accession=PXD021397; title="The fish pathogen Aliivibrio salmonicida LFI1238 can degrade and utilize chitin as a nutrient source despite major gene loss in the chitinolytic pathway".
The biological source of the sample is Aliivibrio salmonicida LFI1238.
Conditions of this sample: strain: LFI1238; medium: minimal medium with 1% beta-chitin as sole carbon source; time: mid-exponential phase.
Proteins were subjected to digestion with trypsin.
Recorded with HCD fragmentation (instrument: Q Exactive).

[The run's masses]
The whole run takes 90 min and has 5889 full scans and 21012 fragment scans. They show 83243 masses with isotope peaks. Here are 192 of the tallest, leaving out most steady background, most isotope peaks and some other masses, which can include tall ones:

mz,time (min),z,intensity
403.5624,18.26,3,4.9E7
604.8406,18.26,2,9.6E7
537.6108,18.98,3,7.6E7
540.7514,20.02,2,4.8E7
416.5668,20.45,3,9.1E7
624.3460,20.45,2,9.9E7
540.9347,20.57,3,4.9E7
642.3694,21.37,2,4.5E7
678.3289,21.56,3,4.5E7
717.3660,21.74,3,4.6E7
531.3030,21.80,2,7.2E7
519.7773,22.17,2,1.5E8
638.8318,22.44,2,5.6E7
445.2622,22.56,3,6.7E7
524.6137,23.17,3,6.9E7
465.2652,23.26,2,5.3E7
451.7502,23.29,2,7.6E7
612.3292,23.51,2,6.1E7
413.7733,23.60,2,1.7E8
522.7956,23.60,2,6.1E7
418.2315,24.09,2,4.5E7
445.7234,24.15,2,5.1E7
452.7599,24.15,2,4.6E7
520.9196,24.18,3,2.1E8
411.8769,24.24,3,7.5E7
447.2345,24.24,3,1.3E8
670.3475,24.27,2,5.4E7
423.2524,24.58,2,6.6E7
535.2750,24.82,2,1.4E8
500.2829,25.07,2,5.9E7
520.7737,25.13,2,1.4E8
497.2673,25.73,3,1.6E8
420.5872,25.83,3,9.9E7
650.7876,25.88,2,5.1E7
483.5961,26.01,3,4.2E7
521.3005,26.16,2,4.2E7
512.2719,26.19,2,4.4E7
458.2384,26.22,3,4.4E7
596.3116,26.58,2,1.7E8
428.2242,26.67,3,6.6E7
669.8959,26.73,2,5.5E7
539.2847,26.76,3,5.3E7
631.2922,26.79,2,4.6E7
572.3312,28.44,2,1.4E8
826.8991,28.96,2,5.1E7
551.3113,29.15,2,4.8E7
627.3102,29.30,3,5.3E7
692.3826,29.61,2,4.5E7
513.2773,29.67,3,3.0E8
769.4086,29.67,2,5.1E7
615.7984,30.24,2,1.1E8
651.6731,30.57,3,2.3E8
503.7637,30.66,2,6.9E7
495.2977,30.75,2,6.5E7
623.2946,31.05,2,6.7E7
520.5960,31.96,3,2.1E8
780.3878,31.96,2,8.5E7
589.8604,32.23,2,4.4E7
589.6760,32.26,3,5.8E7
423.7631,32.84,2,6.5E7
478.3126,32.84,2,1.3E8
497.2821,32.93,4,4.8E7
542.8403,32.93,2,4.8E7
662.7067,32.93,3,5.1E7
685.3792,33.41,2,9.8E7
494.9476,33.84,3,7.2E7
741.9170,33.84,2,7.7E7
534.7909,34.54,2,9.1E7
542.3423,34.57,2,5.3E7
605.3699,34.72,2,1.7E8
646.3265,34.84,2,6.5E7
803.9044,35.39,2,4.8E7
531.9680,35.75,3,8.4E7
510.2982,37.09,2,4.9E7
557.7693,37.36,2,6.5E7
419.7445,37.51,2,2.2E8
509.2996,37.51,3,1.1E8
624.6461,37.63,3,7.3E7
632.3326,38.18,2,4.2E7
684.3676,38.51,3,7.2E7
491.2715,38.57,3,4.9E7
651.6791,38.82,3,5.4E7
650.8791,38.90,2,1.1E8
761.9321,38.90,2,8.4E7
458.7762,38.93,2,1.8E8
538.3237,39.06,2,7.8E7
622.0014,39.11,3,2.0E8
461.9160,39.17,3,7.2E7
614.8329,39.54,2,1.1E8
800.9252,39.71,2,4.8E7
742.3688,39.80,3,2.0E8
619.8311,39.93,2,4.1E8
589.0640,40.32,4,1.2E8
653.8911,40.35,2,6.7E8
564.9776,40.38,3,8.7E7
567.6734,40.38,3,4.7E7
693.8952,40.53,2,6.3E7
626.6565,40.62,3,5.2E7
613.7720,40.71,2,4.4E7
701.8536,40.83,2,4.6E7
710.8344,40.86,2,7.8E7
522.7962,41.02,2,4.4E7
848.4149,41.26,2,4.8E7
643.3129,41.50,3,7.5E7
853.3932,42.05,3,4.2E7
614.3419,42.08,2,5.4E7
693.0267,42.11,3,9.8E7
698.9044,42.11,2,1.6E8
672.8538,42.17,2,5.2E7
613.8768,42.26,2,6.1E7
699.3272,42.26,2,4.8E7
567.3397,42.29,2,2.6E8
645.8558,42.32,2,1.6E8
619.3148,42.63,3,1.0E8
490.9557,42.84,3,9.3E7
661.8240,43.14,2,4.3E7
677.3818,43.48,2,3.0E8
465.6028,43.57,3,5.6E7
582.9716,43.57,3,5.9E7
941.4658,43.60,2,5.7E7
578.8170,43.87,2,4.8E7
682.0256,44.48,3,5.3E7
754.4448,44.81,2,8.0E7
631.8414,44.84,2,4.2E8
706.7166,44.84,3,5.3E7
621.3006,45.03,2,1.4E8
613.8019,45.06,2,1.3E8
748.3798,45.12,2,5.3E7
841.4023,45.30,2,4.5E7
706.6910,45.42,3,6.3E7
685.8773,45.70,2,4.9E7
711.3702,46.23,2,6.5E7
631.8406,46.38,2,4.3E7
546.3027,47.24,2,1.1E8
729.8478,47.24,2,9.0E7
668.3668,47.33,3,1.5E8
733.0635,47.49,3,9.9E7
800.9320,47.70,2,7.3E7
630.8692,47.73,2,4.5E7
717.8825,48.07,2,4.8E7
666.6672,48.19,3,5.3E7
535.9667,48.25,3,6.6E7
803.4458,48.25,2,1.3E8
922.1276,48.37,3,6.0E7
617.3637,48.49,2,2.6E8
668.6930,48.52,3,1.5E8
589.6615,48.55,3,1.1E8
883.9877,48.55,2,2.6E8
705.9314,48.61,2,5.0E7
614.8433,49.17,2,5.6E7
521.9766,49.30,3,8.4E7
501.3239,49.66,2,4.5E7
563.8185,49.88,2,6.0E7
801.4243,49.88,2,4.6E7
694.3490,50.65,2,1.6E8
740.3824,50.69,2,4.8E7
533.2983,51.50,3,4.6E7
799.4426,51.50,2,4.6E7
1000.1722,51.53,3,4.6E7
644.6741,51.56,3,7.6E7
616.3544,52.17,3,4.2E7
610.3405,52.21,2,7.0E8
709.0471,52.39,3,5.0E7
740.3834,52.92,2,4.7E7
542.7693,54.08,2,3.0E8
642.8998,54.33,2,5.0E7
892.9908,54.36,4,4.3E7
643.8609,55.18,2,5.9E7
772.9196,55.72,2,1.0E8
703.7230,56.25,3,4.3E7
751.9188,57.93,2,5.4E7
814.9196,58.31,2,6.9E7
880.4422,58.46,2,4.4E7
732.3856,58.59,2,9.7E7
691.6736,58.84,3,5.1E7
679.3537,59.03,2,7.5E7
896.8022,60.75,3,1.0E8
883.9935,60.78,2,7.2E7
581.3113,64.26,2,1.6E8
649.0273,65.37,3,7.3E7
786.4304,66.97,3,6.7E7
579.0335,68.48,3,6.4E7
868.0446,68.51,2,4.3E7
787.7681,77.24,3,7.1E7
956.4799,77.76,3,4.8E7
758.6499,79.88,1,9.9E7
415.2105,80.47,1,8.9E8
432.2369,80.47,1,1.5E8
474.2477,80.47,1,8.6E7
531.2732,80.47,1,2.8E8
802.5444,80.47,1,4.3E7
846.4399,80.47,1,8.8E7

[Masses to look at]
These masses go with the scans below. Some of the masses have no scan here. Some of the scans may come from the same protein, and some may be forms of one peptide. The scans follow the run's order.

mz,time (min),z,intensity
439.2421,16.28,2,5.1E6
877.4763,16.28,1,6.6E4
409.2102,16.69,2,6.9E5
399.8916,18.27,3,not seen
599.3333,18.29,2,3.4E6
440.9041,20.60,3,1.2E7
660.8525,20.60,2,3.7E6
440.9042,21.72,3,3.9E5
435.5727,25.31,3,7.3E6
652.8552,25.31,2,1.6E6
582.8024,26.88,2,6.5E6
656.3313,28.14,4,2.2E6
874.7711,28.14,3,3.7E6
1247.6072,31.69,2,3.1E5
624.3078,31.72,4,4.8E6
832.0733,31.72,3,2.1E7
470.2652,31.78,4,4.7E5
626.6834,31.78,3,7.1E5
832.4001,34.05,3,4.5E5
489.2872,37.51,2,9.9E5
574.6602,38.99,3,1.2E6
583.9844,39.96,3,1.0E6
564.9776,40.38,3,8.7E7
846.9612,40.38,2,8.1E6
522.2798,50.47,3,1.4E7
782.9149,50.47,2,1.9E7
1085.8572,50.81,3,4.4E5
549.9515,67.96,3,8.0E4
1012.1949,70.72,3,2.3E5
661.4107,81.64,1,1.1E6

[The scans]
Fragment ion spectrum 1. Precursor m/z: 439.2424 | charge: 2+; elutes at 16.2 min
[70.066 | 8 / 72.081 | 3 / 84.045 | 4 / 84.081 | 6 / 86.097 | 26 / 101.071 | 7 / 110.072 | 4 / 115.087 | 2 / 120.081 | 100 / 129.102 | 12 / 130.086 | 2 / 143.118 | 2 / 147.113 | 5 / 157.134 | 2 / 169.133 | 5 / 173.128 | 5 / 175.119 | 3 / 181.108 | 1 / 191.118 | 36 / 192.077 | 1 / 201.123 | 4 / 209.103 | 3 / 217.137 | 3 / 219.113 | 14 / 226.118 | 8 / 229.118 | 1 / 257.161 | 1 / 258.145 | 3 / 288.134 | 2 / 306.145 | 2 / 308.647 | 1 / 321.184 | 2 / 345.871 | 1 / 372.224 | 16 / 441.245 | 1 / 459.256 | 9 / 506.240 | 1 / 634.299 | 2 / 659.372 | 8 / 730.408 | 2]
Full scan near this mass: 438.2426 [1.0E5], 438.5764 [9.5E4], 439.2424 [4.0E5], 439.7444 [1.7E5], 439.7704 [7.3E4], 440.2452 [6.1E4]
Peptide call: FASISPQK, near certain
Peak annotations: {"147.113": "y1", "372.224": "y3", "459.256": "y4", "659.372": "y6", "730.408": "y7", "219.113": "b2", "306.145": "b3", "129.102": "y1-H2O", "130.086": "y1-NH3", "257.161": "y2-H2O", "258.145": "y2-NH3", "441.245": "y4-H2O", "321.184": "y6-H2O(2+)", "288.134": "b3-H2O", "191.118": "a2", "173.128": "int SI-CO", "201.123": "int SI", "226.118": "int PQ", "70.066": "immonium P", "84.045": "immonium Q-NH3", "84.081": "immonium K-NH3", "86.097": "immonium L/I", "101.071": "immonium Q", "120.081": "immonium F"}

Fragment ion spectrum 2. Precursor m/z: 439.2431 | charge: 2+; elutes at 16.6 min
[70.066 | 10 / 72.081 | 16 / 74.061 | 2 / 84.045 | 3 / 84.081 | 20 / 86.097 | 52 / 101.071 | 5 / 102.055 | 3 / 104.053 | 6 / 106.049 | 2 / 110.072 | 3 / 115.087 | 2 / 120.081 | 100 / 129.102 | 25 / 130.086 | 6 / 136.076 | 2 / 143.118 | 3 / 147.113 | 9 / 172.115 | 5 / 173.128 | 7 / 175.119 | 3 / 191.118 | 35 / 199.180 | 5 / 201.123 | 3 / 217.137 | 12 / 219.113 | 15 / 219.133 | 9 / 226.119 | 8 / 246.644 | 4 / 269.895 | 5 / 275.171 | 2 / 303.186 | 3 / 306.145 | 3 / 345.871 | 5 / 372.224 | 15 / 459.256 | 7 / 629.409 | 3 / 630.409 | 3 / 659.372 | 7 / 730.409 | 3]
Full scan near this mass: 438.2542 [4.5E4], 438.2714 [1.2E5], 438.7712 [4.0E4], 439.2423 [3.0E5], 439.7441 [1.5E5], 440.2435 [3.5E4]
The same precursor as scan 1 and at about the same time. Recurring here: scan 1's b2, b3, y1, y3, y4, y6 and y7.
Peptide call: FASISPQK, near certain
Peak annotations: {"147.113": "y1", "275.171": "y2", "372.224": "y3", "459.256": "y4", "659.372": "y6", "730.409": "y7", "219.113": "b2", "306.145": "b3", "129.102": "y1-H2O", "130.086": "y1-NH3", "191.118": "a2", "173.128": "int SI-CO", "201.123": "int SI", "226.119": "int PQ", "70.066": "immonium P", "84.045": "immonium Q-NH3", "84.081": "immonium K-NH3", "86.097": "immonium L/I", "101.071": "immonium Q", "120.081": "immonium F"}

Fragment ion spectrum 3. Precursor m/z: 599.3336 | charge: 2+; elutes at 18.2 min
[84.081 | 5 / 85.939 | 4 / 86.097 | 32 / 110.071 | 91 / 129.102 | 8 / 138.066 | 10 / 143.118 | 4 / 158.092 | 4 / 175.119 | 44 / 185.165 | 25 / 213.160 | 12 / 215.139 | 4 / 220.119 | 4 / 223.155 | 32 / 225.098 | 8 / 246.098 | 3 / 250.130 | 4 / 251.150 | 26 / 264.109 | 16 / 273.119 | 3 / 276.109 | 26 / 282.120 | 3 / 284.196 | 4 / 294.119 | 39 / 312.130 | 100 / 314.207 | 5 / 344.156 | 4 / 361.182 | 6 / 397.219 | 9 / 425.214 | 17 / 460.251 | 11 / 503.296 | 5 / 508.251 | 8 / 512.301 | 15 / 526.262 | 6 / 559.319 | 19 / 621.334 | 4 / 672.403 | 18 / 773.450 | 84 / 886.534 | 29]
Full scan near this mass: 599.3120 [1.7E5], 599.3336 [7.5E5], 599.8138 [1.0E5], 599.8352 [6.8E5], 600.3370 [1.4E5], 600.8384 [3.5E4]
Peptide call: SSHITIVVADR, near certain
Peak annotations: {"175.119": "y1", "361.182": "y3", "460.251": "y4", "559.319": "y5", "672.403": "y6", "773.450": "y7", "886.534": "y8", "512.301": "y9(2+)", "312.130": "b3", "425.214": "b4", "526.262": "b5", "158.092": "y1-NH3", "273.119": "y2-NH3", "344.156": "y3-NH3", "503.296": "y9-H2O(2+)", "294.119": "b3-H2O", "508.251": "b5-H2O", "621.334": "b6-H2O", "397.219": "a4", "185.165": "int IV-CO", "213.160": "int IV", "215.139": "int IT", "223.155": "int HI-CO", "225.098": "int SH", "251.150": "int HI", "314.207": "int TIV", "86.097": "immonium L/I", "110.071": "immonium H"}

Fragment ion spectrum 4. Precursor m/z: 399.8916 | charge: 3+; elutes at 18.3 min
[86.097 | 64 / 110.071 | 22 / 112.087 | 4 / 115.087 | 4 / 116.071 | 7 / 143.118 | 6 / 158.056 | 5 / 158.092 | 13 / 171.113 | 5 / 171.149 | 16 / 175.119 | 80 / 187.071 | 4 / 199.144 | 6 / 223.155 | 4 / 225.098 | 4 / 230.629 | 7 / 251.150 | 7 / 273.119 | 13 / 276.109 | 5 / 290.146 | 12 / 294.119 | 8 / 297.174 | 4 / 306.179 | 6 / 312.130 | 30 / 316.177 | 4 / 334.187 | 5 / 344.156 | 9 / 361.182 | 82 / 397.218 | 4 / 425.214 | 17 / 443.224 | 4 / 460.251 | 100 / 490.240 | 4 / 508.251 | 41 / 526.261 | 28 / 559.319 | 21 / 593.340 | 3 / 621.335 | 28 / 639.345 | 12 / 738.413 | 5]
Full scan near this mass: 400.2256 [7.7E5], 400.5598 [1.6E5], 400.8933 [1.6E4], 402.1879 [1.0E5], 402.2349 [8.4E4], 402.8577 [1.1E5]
Same neutral mass as scan 3, in a different charge state and at about the same time. Shared peaks include that scan's b3, b4, b5, y1, y3, y4 and y5.
Peptide call: SSHITIVVADR, near certain
Peak annotations: {"175.119": "y1", "290.146": "y2", "361.182": "y3", "460.251": "y4", "230.629": "y4(2+)", "559.319": "y5", "312.130": "b3", "425.214": "b4", "526.261": "b5", "639.345": "b6", "738.413": "b7", "158.092": "y1-NH3", "273.119": "y2-NH3", "344.156": "y3-NH3", "443.224": "y4-NH3", "294.119": "b3-H2O", "508.251": "b5-H2O", "621.335": "b6-H2O", "397.218": "a4", "143.118": "int VA-CO", "171.113": "int VA", "171.149": "int VV-CO", "187.071": "int AD", "199.144": "int VV", "223.155": "int HI-CO", "225.098": "int SH", "251.150": "int HI", "86.097": "immonium L/I", "110.071": "immonium H", "112.087": "immonium R-NH3"}

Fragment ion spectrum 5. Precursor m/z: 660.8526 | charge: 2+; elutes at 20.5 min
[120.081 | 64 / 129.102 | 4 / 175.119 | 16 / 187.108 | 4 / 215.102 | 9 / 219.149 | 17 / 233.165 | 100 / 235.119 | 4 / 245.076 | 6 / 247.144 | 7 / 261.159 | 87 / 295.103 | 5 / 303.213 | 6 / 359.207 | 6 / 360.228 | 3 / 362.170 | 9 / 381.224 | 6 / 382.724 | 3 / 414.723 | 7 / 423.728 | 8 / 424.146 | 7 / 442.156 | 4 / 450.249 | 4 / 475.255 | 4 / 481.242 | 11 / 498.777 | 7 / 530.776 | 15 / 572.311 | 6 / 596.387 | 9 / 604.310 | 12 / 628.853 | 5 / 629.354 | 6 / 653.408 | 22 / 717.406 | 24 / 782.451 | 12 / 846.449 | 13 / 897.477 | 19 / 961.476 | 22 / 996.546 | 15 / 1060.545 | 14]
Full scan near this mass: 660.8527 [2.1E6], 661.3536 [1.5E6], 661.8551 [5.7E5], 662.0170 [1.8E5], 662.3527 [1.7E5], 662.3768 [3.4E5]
Peptide call: IFVDEGPIM[Oxidation]KR, near certain
Peak annotations: {"175.119": "y1", "303.213": "y2", "450.249": "y3", "717.406": "y6", "359.207": "y6(2+)", "846.449": "y7", "423.728": "y7(2+)", "961.476": "y8", "481.242": "y8(2+)", "1060.545": "y9", "530.776": "y9(2+)", "261.159": "b2", "360.228": "b3", "475.255": "b4", "596.387": "y5-CH4SO", "653.408": "y6-CH4SO", "782.451": "y7-CH4SO", "414.723": "y7-H2O(2+)", "897.477": "y8-CH4SO", "996.546": "y9-CH4SO", "498.777": "y9-CH4SO(2+)", "233.165": "a2", "628.853": "p-CH4SO(2+)", "187.108": "int VD-CO", "215.102": "int VD", "219.149": "int FV-CO", "245.076": "int DE", "247.144": "int FV", "362.170": "int FVD", "120.081": "immonium F", "629.354": "p-CH4SO(2+) iso1"}

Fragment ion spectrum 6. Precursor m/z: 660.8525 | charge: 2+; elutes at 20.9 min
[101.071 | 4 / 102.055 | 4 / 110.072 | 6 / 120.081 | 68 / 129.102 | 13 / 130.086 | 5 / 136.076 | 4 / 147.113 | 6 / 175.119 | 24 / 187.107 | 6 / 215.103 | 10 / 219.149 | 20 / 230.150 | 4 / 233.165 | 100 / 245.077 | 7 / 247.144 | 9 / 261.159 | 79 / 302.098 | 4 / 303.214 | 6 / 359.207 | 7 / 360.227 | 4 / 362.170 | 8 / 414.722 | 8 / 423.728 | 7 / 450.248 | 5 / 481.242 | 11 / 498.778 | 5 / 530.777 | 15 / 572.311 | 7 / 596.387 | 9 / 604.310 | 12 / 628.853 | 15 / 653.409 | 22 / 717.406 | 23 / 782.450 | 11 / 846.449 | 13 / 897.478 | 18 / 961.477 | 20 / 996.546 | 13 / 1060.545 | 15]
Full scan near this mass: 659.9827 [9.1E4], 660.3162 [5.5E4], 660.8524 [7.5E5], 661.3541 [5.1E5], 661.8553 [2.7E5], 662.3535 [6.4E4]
The same precursor as scan 5 and at about the same time. Shared peaks include that scan's y6, y6(2+), y7, y7(2+), y8, y8(2+), y9 and y9(2+).
Peptide call: IFVDEGPIM[Oxidation]KR, near certain
Peak annotations: {"175.119": "y1", "303.214": "y2", "450.248": "y3", "717.406": "y6", "359.207": "y6(2+)", "846.449": "y7", "423.728": "y7(2+)", "961.477": "y8", "481.242": "y8(2+)", "1060.545": "y9", "530.777": "y9(2+)", "604.310": "y10(2+)", "261.159": "b2", "360.227": "b3", "596.387": "y5-CH4SO", "653.409": "y6-CH4SO", "782.450": "y7-CH4SO", "414.722": "y7-H2O(2+)", "897.478": "y8-CH4SO", "996.546": "y9-CH4SO", "498.778": "y9-CH4SO(2+)", "572.311": "y10-CH4SO(2+)", "233.165": "a2", "628.853": "p-CH4SO(2+)", "187.107": "int VD-CO", "215.103": "int VD", "219.149": "int FV-CO", "245.077": "int DE", "247.144": "int FV", "302.098": "int DEG", "362.170": "int FVD", "102.055": "immonium E", "120.081": "immonium F"}

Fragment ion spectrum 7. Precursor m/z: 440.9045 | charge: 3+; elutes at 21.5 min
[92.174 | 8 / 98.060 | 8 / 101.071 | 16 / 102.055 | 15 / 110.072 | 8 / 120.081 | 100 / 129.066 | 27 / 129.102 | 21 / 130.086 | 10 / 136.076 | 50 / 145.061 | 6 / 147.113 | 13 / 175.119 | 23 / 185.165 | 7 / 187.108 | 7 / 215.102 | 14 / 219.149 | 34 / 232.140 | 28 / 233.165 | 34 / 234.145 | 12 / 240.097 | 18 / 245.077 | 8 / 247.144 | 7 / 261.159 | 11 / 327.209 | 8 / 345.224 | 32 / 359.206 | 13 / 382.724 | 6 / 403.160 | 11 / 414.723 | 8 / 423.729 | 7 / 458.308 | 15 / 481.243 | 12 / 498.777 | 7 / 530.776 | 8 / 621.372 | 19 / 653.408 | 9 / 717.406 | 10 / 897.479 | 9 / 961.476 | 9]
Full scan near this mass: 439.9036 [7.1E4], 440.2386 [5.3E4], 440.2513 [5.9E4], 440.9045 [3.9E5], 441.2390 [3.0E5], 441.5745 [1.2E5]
Same neutral mass as scan 5, in a different charge state. Recurring here: that scan's b2, y1, y6, y6(2+), y7(2+), y8, y8(2+) and y9(2+).
Peptide call: IFVDEGPIM[Oxidation]KR, near certain
Peak annotations: {"175.119": "y1", "717.406": "y6", "359.206": "y6(2+)", "423.729": "y7(2+)", "961.476": "y8", "481.243": "y8(2+)", "530.776": "y9(2+)", "261.159": "b2", "653.408": "y6-CH4SO", "327.209": "y6-CH4SO(2+)", "414.723": "y7-H2O(2+)", "897.479": "y8-CH4SO", "498.777": "y9-CH4SO(2+)", "233.165": "a2", "102.055": "immonium E", "120.081": "immonium F"}

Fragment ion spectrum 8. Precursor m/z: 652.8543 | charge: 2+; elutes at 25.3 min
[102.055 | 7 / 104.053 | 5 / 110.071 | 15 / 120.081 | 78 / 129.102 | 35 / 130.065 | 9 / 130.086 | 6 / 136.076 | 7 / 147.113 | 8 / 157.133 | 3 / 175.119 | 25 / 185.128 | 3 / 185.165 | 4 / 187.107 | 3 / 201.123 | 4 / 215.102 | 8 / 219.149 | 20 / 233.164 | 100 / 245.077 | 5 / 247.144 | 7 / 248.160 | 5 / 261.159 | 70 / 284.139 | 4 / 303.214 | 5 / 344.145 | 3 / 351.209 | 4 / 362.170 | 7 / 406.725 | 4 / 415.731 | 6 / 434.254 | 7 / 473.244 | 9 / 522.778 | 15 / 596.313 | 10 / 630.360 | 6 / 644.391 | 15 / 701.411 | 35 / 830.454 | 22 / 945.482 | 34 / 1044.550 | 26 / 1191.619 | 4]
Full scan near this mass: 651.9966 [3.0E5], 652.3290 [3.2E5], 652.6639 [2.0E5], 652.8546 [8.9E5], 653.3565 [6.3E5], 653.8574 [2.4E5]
Relative to scan 6, this peptide measures about 16.00 Da lighter. Shared peaks include that scan's b2, y1 and y2. Shifted by that mass, divided by the ion's charge: that scan's y3 to 434.254, y6 to 701.411, y6(2+) to 351.209, y7 to 830.454, y7(2+) to 415.731.
Peptide call: IFVDEGPIMKR, near certain
Peak annotations: {"175.119": "y1", "303.214": "y2", "434.254": "y3", "644.391": "y5", "701.411": "y6", "351.209": "y6(2+)", "830.454": "y7", "415.731": "y7(2+)", "945.482": "y8", "473.244": "y8(2+)", "1044.550": "y9", "522.778": "y9(2+)", "1191.619": "y10", "596.313": "y10(2+)", "261.159": "b2", "406.725": "y7-H2O(2+)", "233.164": "a2", "187.107": "int VD-CO", "215.102": "int VD", "219.149": "int FV-CO", "245.077": "int DE", "247.144": "int FV", "344.145": "int VDE", "362.170": "int FVD", "102.055": "immonium E", "104.053": "immonium M", "120.081": "immonium F"}

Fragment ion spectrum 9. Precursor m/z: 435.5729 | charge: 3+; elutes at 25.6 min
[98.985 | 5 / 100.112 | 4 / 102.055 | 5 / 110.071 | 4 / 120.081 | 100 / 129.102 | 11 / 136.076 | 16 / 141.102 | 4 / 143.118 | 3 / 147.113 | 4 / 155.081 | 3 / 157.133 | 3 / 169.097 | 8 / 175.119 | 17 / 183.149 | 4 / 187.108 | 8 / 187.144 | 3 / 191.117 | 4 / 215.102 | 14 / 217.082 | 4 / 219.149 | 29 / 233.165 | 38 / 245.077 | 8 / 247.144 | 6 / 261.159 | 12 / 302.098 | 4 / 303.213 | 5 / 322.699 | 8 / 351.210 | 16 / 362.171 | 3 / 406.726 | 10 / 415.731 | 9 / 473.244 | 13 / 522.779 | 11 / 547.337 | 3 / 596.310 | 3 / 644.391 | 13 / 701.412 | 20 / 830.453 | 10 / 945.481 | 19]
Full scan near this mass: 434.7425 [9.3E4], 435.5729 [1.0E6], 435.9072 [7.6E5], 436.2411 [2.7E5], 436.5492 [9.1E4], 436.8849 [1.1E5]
Same neutral mass as scan 8, in a different charge state and at about the same time. Shared peaks include scan 8's y6, y6(2+), y7, y7(2+), y8, y8(2+), y9(2+) and y10(2+).
Peptide call: IFVDEGPIMKR, near certain
Peak annotations: {"175.119": "y1", "303.213": "y2", "547.337": "y4", "644.391": "y5", "322.699": "y5(2+)", "701.412": "y6", "351.210": "y6(2+)", "830.453": "y7", "415.731": "y7(2+)", "945.481": "y8", "473.244": "y8(2+)", "522.779": "y9(2+)", "596.310": "y10(2+)", "261.159": "b2", "406.726": "y7-H2O(2+)", "233.165": "a2", "155.081": "int GP", "187.108": "int VD-CO", "215.102": "int VD", "217.082": "int DE-CO", "219.149": "int FV-CO", "245.077": "int DE", "247.144": "int FV", "302.098": "int DEG", "362.171": "int FVD", "102.055": "immonium E", "120.081": "immonium F"}

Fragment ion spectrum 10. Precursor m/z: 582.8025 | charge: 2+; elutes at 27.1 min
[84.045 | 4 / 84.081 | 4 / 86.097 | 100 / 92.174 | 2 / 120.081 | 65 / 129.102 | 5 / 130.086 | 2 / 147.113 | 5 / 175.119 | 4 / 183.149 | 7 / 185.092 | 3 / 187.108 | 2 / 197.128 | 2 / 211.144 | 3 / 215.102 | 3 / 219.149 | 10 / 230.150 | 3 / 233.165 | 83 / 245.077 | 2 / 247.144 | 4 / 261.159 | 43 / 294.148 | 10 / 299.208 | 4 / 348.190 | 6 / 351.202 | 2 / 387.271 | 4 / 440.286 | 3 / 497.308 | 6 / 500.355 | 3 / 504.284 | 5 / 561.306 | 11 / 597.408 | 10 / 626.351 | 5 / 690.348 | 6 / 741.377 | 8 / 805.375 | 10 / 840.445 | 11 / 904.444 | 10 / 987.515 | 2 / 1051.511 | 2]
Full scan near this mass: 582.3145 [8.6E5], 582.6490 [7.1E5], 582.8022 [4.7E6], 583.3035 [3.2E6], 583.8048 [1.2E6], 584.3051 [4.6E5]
Relative to scan 6, this peptide measures about 156.10 Da lighter. Shared peaks include that scan's b2. Moved by the same mass: scan 6's y2 to 147.113 (y1 here), y3 to 294.148 (y2 here), y6 to 561.306 (y5 here), y7 to 690.348 (y6 here), y8 to 805.375 (y7 here).
Peptide call: IFVDEGPIM[Oxidation]K, near certain
Peak annotations: {"147.113": "y1", "294.148": "y2", "504.284": "y4", "561.306": "y5", "690.348": "y6", "805.375": "y7", "904.444": "y8", "1051.511": "y9", "261.159": "b2", "129.102": "y1-H2O", "130.086": "y1-NH3", "230.150": "y2-CH4SO", "440.286": "y4-CH4SO", "497.308": "y5-CH4SO", "626.351": "y6-CH4SO", "741.377": "y7-CH4SO", "840.445": "y8-CH4SO", "987.515": "y9-CH4SO", "233.165": "a2", "183.149": "int PI-CO", "187.108": "int VD-CO", "211.144": "int PI", "215.102": "int VD", "219.149": "int FV-CO", "245.077": "int DE", "247.144": "int FV", "84.045": "immonium E-H2O", "84.081": "immonium K-NH3", "86.097": "immonium L/I", "120.081": "immonium F"}

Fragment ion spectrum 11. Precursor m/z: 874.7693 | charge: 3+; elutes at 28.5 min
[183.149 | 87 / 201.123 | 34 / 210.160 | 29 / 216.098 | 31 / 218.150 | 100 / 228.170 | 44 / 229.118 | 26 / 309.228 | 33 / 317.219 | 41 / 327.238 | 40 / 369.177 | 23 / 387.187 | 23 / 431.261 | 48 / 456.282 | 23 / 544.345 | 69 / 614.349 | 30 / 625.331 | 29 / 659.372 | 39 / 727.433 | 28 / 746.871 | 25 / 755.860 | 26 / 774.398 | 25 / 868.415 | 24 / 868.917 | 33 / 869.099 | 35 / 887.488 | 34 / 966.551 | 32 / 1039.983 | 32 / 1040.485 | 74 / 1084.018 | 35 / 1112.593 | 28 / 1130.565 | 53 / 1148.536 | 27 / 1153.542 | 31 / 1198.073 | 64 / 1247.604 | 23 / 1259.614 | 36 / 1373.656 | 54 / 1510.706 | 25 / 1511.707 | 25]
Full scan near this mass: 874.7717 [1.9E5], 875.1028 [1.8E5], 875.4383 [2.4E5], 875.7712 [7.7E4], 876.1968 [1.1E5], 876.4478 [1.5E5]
Peptide call: KVVESAIANAEHNEGADIDDLNVAK, near certain
Peak annotations: {"218.150": "y2", "317.219": "y3", "431.261": "y4", "544.345": "y5", "659.372": "y6", "774.398": "y7", "887.488": "y8", "1130.565": "y11", "1259.614": "y12", "1373.656": "y13", "1510.706": "y14", "755.860": "y14(2+)", "1084.018": "y21(2+)", "1148.536": "y22(2+)", "1198.073": "y23(2+)", "1247.604": "y24(2+)", "228.170": "b2", "327.238": "b3", "456.282": "b4", "614.349": "b6", "727.433": "b7", "1112.593": "b11", "625.331": "b12(2+)", "746.871": "b14(2+)", "868.415": "b17(2+)", "1039.983": "b20(2+)", "1153.542": "b22(2+)", "201.123": "y2-NH3", "210.160": "b2-H2O", "309.228": "b3-H2O", "869.099": "p-NH3(3+)", "229.118": "int VE", "387.187": "int VESA", "868.917": "b17(2+) iso1", "1040.485": "b20(2+) iso1", "1511.707": "y14 iso1"}

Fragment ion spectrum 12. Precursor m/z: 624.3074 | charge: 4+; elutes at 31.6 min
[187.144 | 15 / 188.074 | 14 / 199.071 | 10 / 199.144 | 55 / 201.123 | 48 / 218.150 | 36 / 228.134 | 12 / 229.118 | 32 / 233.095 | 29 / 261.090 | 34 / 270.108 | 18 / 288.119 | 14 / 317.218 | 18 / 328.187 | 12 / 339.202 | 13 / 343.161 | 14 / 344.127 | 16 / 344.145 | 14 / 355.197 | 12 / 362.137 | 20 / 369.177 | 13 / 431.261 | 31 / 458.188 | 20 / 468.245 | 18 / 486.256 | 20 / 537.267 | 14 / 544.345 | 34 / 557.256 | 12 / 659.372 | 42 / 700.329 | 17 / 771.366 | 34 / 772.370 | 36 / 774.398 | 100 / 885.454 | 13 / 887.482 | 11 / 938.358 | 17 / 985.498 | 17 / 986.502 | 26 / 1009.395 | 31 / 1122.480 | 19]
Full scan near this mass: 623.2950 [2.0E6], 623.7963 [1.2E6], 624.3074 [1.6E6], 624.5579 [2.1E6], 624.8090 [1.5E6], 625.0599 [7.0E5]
Compared with scan 11, this peptide measures about 128.09 Da lighter. Shared peaks include that scan's y2, y3, y4, y5, y6, y7 and y8. Moved by the same mass: scan 11's b4 to 328.187 (b3 here), b6 to 486.256 (b5 here).
Peptide call: VVESAIANAEHNEGADIDDLNVAK, very likely
Peak annotations: {"218.150": "y2", "317.218": "y3", "431.261": "y4", "544.345": "y5", "659.372": "y6", "774.398": "y7", "887.482": "y8", "199.144": "b2", "328.187": "b3", "486.256": "b5", "201.123": "y2-NH3", "468.245": "b5-H2O", "228.134": "int LN", "229.118": "int VE", "270.108": "int ESA-H2O", "288.119": "int ESA", "343.161": "int DLN", "344.145": "int DID", "458.188": "int DDLN"}
Looks chimeric with: METIAYGDFAK [z=2] - b2 261.090, b3 362.137, y5 537.267, y6 700.329, y7 771.366, y9 985.498

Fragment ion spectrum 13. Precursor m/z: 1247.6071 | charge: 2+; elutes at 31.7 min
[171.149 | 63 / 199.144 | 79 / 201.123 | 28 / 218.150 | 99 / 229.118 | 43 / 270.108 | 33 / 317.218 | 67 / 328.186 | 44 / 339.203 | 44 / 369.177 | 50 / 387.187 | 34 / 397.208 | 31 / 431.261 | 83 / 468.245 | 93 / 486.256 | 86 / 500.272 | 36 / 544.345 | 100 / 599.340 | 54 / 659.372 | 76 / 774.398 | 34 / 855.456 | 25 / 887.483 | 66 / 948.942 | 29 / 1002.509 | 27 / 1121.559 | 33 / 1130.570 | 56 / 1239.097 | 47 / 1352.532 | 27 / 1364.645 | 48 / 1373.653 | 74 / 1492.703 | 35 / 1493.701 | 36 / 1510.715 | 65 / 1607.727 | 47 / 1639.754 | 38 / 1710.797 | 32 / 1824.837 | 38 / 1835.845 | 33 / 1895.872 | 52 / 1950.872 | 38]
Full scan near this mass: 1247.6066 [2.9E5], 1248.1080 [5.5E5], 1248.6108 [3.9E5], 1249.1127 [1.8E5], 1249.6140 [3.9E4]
Same neutral mass as scan 12, in a different charge state and at about the same time. Recurring here: that scan's b5, y2, y3, y4, y5, y6, y7 and y8.
Peptide call: VVESAIANAEHNEGADIDDLNVAK, near certain
Peak annotations: {"218.150": "y2", "317.218": "y3", "431.261": "y4", "544.345": "y5", "659.372": "y6", "774.398": "y7", "887.483": "y8", "1002.509": "y9", "1130.570": "y11", "1373.653": "y13", "1510.715": "y14", "1639.754": "y15", "1710.797": "y16", "1824.837": "y17", "1895.872": "y18", "199.144": "b2", "328.186": "b3", "486.256": "b5", "599.340": "b6", "855.456": "b9", "1121.559": "b11", "1364.645": "b13", "1492.703": "b15", "1607.727": "b16", "1835.845": "b18", "1950.872": "b19", "201.123": "y2-NH3", "397.208": "b4-H2O", "468.245": "b5-H2O", "171.149": "a2", "1239.097": "p-NH3(2+)", "229.118": "int VE", "387.187": "int VESA", "1493.701": "b15 iso1"}

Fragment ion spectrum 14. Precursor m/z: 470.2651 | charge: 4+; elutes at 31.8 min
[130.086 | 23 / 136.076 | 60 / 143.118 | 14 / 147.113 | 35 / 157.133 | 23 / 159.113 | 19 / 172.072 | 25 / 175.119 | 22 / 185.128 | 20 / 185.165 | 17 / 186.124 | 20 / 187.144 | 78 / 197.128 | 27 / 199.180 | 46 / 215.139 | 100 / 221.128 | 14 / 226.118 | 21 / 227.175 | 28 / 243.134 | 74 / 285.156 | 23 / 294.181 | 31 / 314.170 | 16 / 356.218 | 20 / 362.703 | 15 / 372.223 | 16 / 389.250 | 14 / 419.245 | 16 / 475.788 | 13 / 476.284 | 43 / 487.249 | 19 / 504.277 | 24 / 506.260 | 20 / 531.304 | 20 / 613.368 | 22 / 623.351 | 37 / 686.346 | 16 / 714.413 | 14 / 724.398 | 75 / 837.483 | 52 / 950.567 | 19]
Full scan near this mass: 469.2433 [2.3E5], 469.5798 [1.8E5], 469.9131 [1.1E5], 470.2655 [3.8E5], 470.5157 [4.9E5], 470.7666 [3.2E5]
Peptide call: GKSVDQALEILTFSNKK, near certain
Peak annotations: {"147.113": "y1", "389.250": "y3", "476.284": "y4", "623.351": "y5", "724.398": "y6", "362.703": "y6(2+)", "837.483": "y7", "419.245": "y7(2+)", "950.567": "y8", "475.788": "y8(2+)", "186.124": "b2", "372.223": "b4", "487.249": "b5", "686.346": "b7", "130.086": "y1-NH3", "531.304": "y9-H2O(2+)", "314.170": "int ALE", "356.218": "int LEI"}

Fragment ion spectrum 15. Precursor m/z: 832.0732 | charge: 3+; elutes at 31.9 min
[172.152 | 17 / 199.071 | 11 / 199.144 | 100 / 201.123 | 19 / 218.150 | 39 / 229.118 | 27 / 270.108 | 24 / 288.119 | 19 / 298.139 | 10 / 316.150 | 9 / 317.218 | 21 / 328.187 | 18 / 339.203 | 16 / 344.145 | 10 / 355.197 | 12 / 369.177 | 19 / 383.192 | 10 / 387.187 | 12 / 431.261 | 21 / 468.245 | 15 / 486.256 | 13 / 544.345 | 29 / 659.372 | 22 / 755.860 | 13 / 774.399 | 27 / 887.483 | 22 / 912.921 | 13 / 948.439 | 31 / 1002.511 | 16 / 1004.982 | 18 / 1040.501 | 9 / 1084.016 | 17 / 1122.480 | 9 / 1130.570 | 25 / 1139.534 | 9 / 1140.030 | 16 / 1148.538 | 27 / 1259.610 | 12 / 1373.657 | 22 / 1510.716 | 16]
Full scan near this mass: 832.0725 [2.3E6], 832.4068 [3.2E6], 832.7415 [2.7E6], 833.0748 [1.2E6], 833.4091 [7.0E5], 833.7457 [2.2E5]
Same neutral mass as scan 13, at another charge and at about the same time. Recurring here: that scan's y5, y6, y7, y8, y9, y11, y13 and y14.
Peptide call: VVESAIANAEHNEGADIDDLNVAK, near certain
Peak annotations: {"218.150": "y2", "317.218": "y3", "431.261": "y4", "544.345": "y5", "659.372": "y6", "774.399": "y7", "887.483": "y8", "1002.511": "y9", "1130.570": "y11", "1259.610": "y12", "1373.657": "y13", "1510.716": "y14", "755.860": "y14(2+)", "912.921": "y17(2+)", "948.439": "y18(2+)", "1004.982": "y19(2+)", "1040.501": "y20(2+)", "1084.016": "y21(2+)", "1148.538": "y22(2+)", "199.144": "b2", "328.187": "b3", "486.256": "b5", "201.123": "y2-NH3", "1139.534": "y22-H2O(2+)", "1140.030": "y22-NH3(2+)", "468.245": "b5-H2O", "229.118": "int VE", "270.108": "int ESA-H2O", "288.119": "int ESA", "298.139": "int VES-H2O", "316.150": "int VES", "344.145": "int DID", "387.187": "int VESA"}

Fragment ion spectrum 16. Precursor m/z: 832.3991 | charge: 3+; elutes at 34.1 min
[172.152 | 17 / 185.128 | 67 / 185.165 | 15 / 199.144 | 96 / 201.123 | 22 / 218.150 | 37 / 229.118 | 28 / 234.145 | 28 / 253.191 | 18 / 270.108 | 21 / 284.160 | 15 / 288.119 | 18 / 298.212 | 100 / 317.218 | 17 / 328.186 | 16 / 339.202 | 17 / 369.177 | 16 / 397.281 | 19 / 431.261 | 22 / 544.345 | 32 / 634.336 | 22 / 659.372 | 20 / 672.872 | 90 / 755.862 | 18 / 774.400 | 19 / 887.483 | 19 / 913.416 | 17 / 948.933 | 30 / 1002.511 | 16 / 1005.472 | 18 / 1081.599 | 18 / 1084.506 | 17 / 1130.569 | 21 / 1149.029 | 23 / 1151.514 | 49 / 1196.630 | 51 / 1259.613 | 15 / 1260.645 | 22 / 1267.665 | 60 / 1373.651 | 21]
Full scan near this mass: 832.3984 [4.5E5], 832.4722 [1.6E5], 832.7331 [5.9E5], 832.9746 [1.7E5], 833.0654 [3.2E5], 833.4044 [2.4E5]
Against scan 12, this peptide measures about 0.97 Da heavier. The peaks in common include that scan's b3, y2, y3, y4, y5, y6, y7 and y8.
Peptide call: VVESAIAN[Deamidated]AEHNEGADIDDLNVAK, very likely
Peak annotations: {"218.150": "y2", "317.218": "y3", "431.261": "y4", "544.345": "y5", "659.372": "y6", "774.400": "y7", "887.483": "y8", "1002.511": "y9", "1130.569": "y11", "1259.613": "y12", "1373.651": "y13", "755.862": "y14(2+)", "913.416": "y17(2+)", "948.933": "y18(2+)", "1005.472": "y19(2+)", "1084.506": "y21(2+)", "1149.029": "y22(2+)", "199.144": "b2", "328.186": "b3", "201.123": "y2-NH3", "185.128": "int AI", "229.118": "int VE", "270.108": "int ESA-H2O", "288.119": "int ESA"}

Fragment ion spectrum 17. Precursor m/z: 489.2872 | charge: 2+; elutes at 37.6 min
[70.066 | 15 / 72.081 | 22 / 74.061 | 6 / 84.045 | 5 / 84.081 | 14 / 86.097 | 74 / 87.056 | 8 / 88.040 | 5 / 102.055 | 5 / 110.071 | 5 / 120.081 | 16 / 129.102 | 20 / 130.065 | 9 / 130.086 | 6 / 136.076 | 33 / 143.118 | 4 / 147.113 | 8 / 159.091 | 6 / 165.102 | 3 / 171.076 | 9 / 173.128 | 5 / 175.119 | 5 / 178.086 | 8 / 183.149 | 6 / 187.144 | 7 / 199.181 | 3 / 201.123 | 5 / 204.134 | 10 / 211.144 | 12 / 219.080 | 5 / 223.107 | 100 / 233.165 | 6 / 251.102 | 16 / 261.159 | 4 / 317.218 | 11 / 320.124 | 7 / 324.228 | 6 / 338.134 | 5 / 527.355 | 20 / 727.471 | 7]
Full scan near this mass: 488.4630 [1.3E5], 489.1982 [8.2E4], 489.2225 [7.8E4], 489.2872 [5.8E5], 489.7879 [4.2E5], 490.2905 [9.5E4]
Peptide call: SYSLPLLGK, near certain
Peak annotations: {"147.113": "y1", "204.134": "y2", "317.218": "y3", "527.355": "y5", "727.471": "y7", "251.102": "b2", "338.134": "b3", "129.102": "y1-H2O", "130.086": "y1-NH3", "320.124": "b3-H2O", "223.107": "a2", "173.128": "int SL-CO", "183.149": "int LP-CO", "201.123": "int SL", "211.144": "int LP", "324.228": "int LPL", "70.066": "immonium P", "84.081": "immonium K-NH3", "86.097": "immonium L/I", "136.076": "immonium Y"}

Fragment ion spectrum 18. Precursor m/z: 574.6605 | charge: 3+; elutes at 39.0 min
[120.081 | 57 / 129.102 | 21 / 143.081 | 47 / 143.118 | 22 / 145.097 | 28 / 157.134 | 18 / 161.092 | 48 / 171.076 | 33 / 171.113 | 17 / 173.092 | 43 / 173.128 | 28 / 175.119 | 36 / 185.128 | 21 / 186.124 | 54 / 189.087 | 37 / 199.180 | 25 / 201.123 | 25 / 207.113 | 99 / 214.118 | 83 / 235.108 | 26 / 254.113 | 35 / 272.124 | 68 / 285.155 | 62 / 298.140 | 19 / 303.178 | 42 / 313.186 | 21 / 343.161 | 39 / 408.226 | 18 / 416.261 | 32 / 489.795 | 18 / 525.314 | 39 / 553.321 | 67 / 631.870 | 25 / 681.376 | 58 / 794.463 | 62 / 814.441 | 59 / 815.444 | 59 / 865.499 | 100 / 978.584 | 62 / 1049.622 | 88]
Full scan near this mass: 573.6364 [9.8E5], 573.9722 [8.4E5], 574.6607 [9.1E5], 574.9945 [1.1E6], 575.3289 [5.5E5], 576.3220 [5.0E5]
Peptide call: STTAVNVALALQHLGAR, near certain
Peak annotations: {"175.119": "y1", "303.178": "y3", "416.261": "y4", "553.321": "y5", "681.376": "y6", "794.463": "y7", "865.499": "y8", "978.584": "y9", "489.795": "y9(2+)", "1049.622": "y10", "525.314": "y10(2+)", "631.870": "y12(2+)", "189.087": "b2", "171.076": "b2-H2O", "272.124": "b3-H2O", "343.161": "b4-H2O", "161.092": "a2", "143.118": "int AV-CO", "145.097": "int TA-CO", "157.134": "int AL-CO", "171.113": "int AV", "173.092": "int TA", "185.128": "int AL", "186.124": "int VN-CO", "214.118": "int VN", "285.155": "int AVN", "313.186": "int VNV"}

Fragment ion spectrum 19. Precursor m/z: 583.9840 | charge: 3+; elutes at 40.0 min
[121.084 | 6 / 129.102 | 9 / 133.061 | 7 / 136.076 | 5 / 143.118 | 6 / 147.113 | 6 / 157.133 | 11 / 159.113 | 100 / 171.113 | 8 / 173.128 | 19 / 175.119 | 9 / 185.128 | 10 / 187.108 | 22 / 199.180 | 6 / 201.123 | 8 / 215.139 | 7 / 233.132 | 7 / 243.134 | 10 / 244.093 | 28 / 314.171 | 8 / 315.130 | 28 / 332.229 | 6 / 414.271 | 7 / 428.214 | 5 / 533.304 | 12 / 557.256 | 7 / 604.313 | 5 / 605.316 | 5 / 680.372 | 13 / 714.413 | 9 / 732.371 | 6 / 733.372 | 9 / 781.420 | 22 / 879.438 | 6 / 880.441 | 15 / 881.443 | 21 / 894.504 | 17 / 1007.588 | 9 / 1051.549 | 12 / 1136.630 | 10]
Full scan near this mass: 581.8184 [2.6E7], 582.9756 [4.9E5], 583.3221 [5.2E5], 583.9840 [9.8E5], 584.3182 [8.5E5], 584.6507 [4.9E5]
Peptide call: SVDQALEILTFSNK[Carbamidomethyl]K, very likely
Peak annotations: {"147.113": "y1", "332.229": "y2", "533.304": "y4", "680.372": "y5", "781.420": "y6", "894.504": "y7", "1007.588": "y8", "1136.630": "y9", "187.108": "b2", "129.102": "y1-H2O", "159.113": "a2", "157.133": "int AL-CO", "185.128": "int AL", "215.139": "int LT", "243.134": "int LE", "244.093": "int DQ", "314.171": "int ALE", "315.130": "int DQA", "428.214": "int DQAL"}

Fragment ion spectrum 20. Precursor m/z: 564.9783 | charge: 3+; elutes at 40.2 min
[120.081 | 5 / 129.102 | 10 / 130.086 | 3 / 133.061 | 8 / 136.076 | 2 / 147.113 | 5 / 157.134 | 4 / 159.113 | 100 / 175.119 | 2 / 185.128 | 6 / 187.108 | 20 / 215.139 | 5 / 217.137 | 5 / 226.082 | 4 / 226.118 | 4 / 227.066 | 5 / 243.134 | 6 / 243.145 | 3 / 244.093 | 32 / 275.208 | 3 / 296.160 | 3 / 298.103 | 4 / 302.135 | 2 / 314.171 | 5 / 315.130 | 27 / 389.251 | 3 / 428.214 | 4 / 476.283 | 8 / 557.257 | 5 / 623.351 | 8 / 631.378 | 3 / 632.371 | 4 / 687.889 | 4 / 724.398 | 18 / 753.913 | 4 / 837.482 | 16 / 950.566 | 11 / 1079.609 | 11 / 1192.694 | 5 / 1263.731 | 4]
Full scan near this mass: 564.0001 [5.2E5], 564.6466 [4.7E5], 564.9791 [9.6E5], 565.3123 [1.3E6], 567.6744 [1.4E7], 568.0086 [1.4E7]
Compared with scan 19, the neutral mass is about 57.02 Da lighter. Recurring here: scan 19's b2 and y1. Moved by the same mass: scan 19's y2 to 275.208, y4 to 476.283, y5 to 623.351, y6 to 724.398, y7 to 837.482.
Peptide call: SVDQALEILTFSNKK, near certain
Peak annotations: {"147.113": "y1", "275.208": "y2", "389.251": "y3", "476.283": "y4", "623.351": "y5", "724.398": "y6", "837.482": "y7", "950.566": "y8", "1079.609": "y9", "1192.694": "y10", "1263.731": "y11", "632.371": "y11(2+)", "753.913": "y13(2+)", "187.108": "b2", "302.135": "b3", "129.102": "y1-H2O", "130.086": "y1-NH3", "687.889": "y12-NH3(2+)", "159.113": "a2", "157.134": "int AL-CO", "185.128": "int AL", "215.139": "int LT", "243.134": "int LE", "243.145": "int NK", "244.093": "int DQ", "296.160": "int ALE-H2O", "314.171": "int ALE", "315.130": "int DQA", "428.214": "int DQAL", "120.081": "immonium F"}

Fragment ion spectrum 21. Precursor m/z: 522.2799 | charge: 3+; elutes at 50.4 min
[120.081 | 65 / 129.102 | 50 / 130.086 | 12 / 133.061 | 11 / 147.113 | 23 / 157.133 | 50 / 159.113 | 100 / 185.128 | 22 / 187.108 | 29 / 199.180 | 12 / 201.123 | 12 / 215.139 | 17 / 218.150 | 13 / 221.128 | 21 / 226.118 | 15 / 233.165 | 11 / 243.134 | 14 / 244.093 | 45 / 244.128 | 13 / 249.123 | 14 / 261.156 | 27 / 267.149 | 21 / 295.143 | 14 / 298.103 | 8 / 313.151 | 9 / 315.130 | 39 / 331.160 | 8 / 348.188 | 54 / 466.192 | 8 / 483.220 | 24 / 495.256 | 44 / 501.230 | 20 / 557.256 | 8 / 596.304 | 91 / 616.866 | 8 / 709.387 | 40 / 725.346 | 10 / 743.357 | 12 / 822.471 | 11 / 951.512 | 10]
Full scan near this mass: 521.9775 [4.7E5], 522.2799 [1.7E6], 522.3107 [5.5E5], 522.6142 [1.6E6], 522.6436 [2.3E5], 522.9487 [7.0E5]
Relative to scan 20, this peptide measures about 128.10 Da lighter. Recurring here: scan 20's b2 and y1. Moved by the same mass: that scan's y3 to 261.156 (y2 here), y4 to 348.188 (y3 here), y5 to 495.256 (y4 here), y6 to 596.304 (y5 here), y7 to 709.387 (y6 here).
Peptide call: SVDQALEILTFSNK, near certain
Peak annotations: {"147.113": "y1", "261.156": "y2", "348.188": "y3", "495.256": "y4", "596.304": "y5", "709.387": "y6", "822.471": "y7", "951.512": "y8", "187.108": "b2", "501.230": "b5", "743.357": "b7", "129.102": "y1-H2O", "130.086": "y1-NH3", "244.128": "y2-NH3", "331.160": "y3-NH3", "483.220": "b5-H2O", "725.346": "b7-H2O", "159.113": "a2", "157.133": "int AL-CO", "185.128": "int AL", "215.139": "int LT", "221.128": "int TF-CO", "243.134": "int LE", "244.093": "int DQ", "249.123": "int TF", "315.130": "int DQA", "120.081": "immonium F"}

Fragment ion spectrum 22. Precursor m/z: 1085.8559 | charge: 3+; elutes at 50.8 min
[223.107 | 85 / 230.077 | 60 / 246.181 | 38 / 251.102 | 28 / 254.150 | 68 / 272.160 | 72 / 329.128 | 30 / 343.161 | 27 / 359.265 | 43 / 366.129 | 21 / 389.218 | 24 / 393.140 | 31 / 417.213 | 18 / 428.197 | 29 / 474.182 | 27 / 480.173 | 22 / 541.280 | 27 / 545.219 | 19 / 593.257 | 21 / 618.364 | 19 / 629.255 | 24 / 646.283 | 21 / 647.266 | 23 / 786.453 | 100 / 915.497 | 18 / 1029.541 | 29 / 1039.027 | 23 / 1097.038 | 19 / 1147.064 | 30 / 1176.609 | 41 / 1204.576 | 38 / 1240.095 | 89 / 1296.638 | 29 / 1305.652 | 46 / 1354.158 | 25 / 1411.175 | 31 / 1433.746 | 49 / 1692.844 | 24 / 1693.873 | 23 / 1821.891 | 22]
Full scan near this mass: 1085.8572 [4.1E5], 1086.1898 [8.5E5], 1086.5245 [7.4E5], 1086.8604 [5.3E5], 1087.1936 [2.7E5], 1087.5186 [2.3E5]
Peptide call: no confident match

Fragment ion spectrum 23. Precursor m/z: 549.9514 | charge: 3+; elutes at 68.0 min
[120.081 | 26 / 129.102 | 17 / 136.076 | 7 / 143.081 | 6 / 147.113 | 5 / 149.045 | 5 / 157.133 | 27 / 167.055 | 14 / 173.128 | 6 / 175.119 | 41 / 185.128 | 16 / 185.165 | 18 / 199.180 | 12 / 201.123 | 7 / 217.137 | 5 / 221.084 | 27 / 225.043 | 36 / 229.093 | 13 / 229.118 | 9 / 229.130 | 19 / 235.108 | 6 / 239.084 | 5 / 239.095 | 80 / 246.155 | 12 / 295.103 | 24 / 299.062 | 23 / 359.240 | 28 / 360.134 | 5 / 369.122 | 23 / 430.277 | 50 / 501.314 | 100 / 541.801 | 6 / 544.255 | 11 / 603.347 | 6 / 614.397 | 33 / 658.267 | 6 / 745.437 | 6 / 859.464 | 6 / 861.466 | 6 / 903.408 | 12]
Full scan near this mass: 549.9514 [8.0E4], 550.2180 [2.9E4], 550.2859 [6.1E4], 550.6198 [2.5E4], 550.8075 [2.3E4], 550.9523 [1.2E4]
Peptide call: AINNMMLDMLAAIAR, near certain
Peak annotations: {"175.119": "y1", "246.155": "y2", "359.240": "y3", "430.277": "y4", "501.314": "y5", "614.397": "y6", "745.437": "y7", "185.128": "b2", "544.255": "b5", "903.408": "b8", "229.130": "y2-NH3", "658.267": "b6-NH3", "157.133": "a2", "143.081": "int AA", "201.123": "int LD-CO", "229.093": "int NN", "229.118": "int LD", "360.134": "int NNM"}

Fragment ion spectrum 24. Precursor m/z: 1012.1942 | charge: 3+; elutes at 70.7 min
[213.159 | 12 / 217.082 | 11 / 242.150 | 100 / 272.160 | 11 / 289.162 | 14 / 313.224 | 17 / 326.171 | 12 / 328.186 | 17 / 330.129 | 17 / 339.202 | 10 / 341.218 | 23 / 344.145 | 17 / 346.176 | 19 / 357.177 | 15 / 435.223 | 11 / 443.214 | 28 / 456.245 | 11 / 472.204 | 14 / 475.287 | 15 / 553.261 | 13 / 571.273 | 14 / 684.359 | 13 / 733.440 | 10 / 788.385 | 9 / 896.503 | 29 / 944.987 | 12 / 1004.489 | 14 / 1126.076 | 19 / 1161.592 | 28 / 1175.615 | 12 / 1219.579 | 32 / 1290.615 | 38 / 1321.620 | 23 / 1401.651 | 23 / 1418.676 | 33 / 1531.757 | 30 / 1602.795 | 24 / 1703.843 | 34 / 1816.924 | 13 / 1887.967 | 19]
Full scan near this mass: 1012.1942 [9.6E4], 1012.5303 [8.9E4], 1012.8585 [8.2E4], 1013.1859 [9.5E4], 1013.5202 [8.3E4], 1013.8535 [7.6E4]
Peptide call: no reliable match

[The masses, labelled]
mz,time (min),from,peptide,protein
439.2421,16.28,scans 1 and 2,FASISPQK,rplV
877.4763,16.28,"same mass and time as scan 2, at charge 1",FASISPQK,rplV
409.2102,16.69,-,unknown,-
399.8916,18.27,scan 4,SSHITIVVADR,rplV
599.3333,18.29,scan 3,SSHITIVVADR,rplV
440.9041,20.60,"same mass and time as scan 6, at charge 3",IFVDEGPIM[Oxidation]KR,rplV
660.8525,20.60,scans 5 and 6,IFVDEGPIM[Oxidation]KR,rplV
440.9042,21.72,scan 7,IFVDEGPIM[Oxidation]KR,rplV
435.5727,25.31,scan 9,IFVDEGPIMKR,rplV
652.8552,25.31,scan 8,IFVDEGPIMKR,rplV
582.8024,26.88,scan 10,IFVDEGPIM[Oxidation]K,rplV
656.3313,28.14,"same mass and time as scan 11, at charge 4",KVVESAIANAEHNEGADIDDLNVAK,rplV
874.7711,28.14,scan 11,KVVESAIANAEHNEGADIDDLNVAK,rplV
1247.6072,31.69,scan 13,VVESAIANAEHNEGADIDDLNVAK,rplV
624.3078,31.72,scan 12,VVESAIANAEHNEGADIDDLNVAK,rplV
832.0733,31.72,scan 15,VVESAIANAEHNEGADIDDLNVAK,rplV
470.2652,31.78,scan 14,GKSVDQALEILTFSNKK,rplV
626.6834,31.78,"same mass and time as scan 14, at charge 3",GKSVDQALEILTFSNKK,rplV
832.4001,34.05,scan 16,VVESAIAN[Deamidated]AEHNEGADIDDLNVAK,rplV
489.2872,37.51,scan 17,SYSLPLLGK,Iron-sulfur cluster carrier protein (B6EIY6)
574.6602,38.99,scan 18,STTAVNVALALQHLGAR,Iron-sulfur cluster carrier protein (B6EIY6)
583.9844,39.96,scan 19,SVDQALEILTFSNK[Carbamidomethyl]K,rplV
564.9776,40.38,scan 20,SVDQALEILTFSNKK,rplV
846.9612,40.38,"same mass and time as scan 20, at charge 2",SVDQALEILTFSNKK,rplV
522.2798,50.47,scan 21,SVDQALEILTFSNK,rplV
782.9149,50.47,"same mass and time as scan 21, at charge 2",SVDQALEILTFSNK,rplV
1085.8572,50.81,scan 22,unknown,-
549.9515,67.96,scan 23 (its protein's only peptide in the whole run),AINNMMLDMLAAIAR,Resolvase (B6ET15) (rests on one peptide)
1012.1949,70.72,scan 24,unknown,-
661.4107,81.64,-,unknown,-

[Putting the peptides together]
- Scans 1, 2, 3, 4, 5, 6, 7, 8, 9, 10, 11, 12, 13, 14, 15, 16, 19, 20 and 21: 9 peptides of Large ribosomal subunit protein uL22 (rplV, B6EPT0). These scans cover residues 9-16, 26-42, 49-84 and 100-110 of its 110 residues.
- Scans 17 and 18: 2 peptides of Iron-sulfur cluster carrier protein (VSAL_I2227, B6EIY6). These scans cover residues 108-124 and 290-298 of its 355 residues.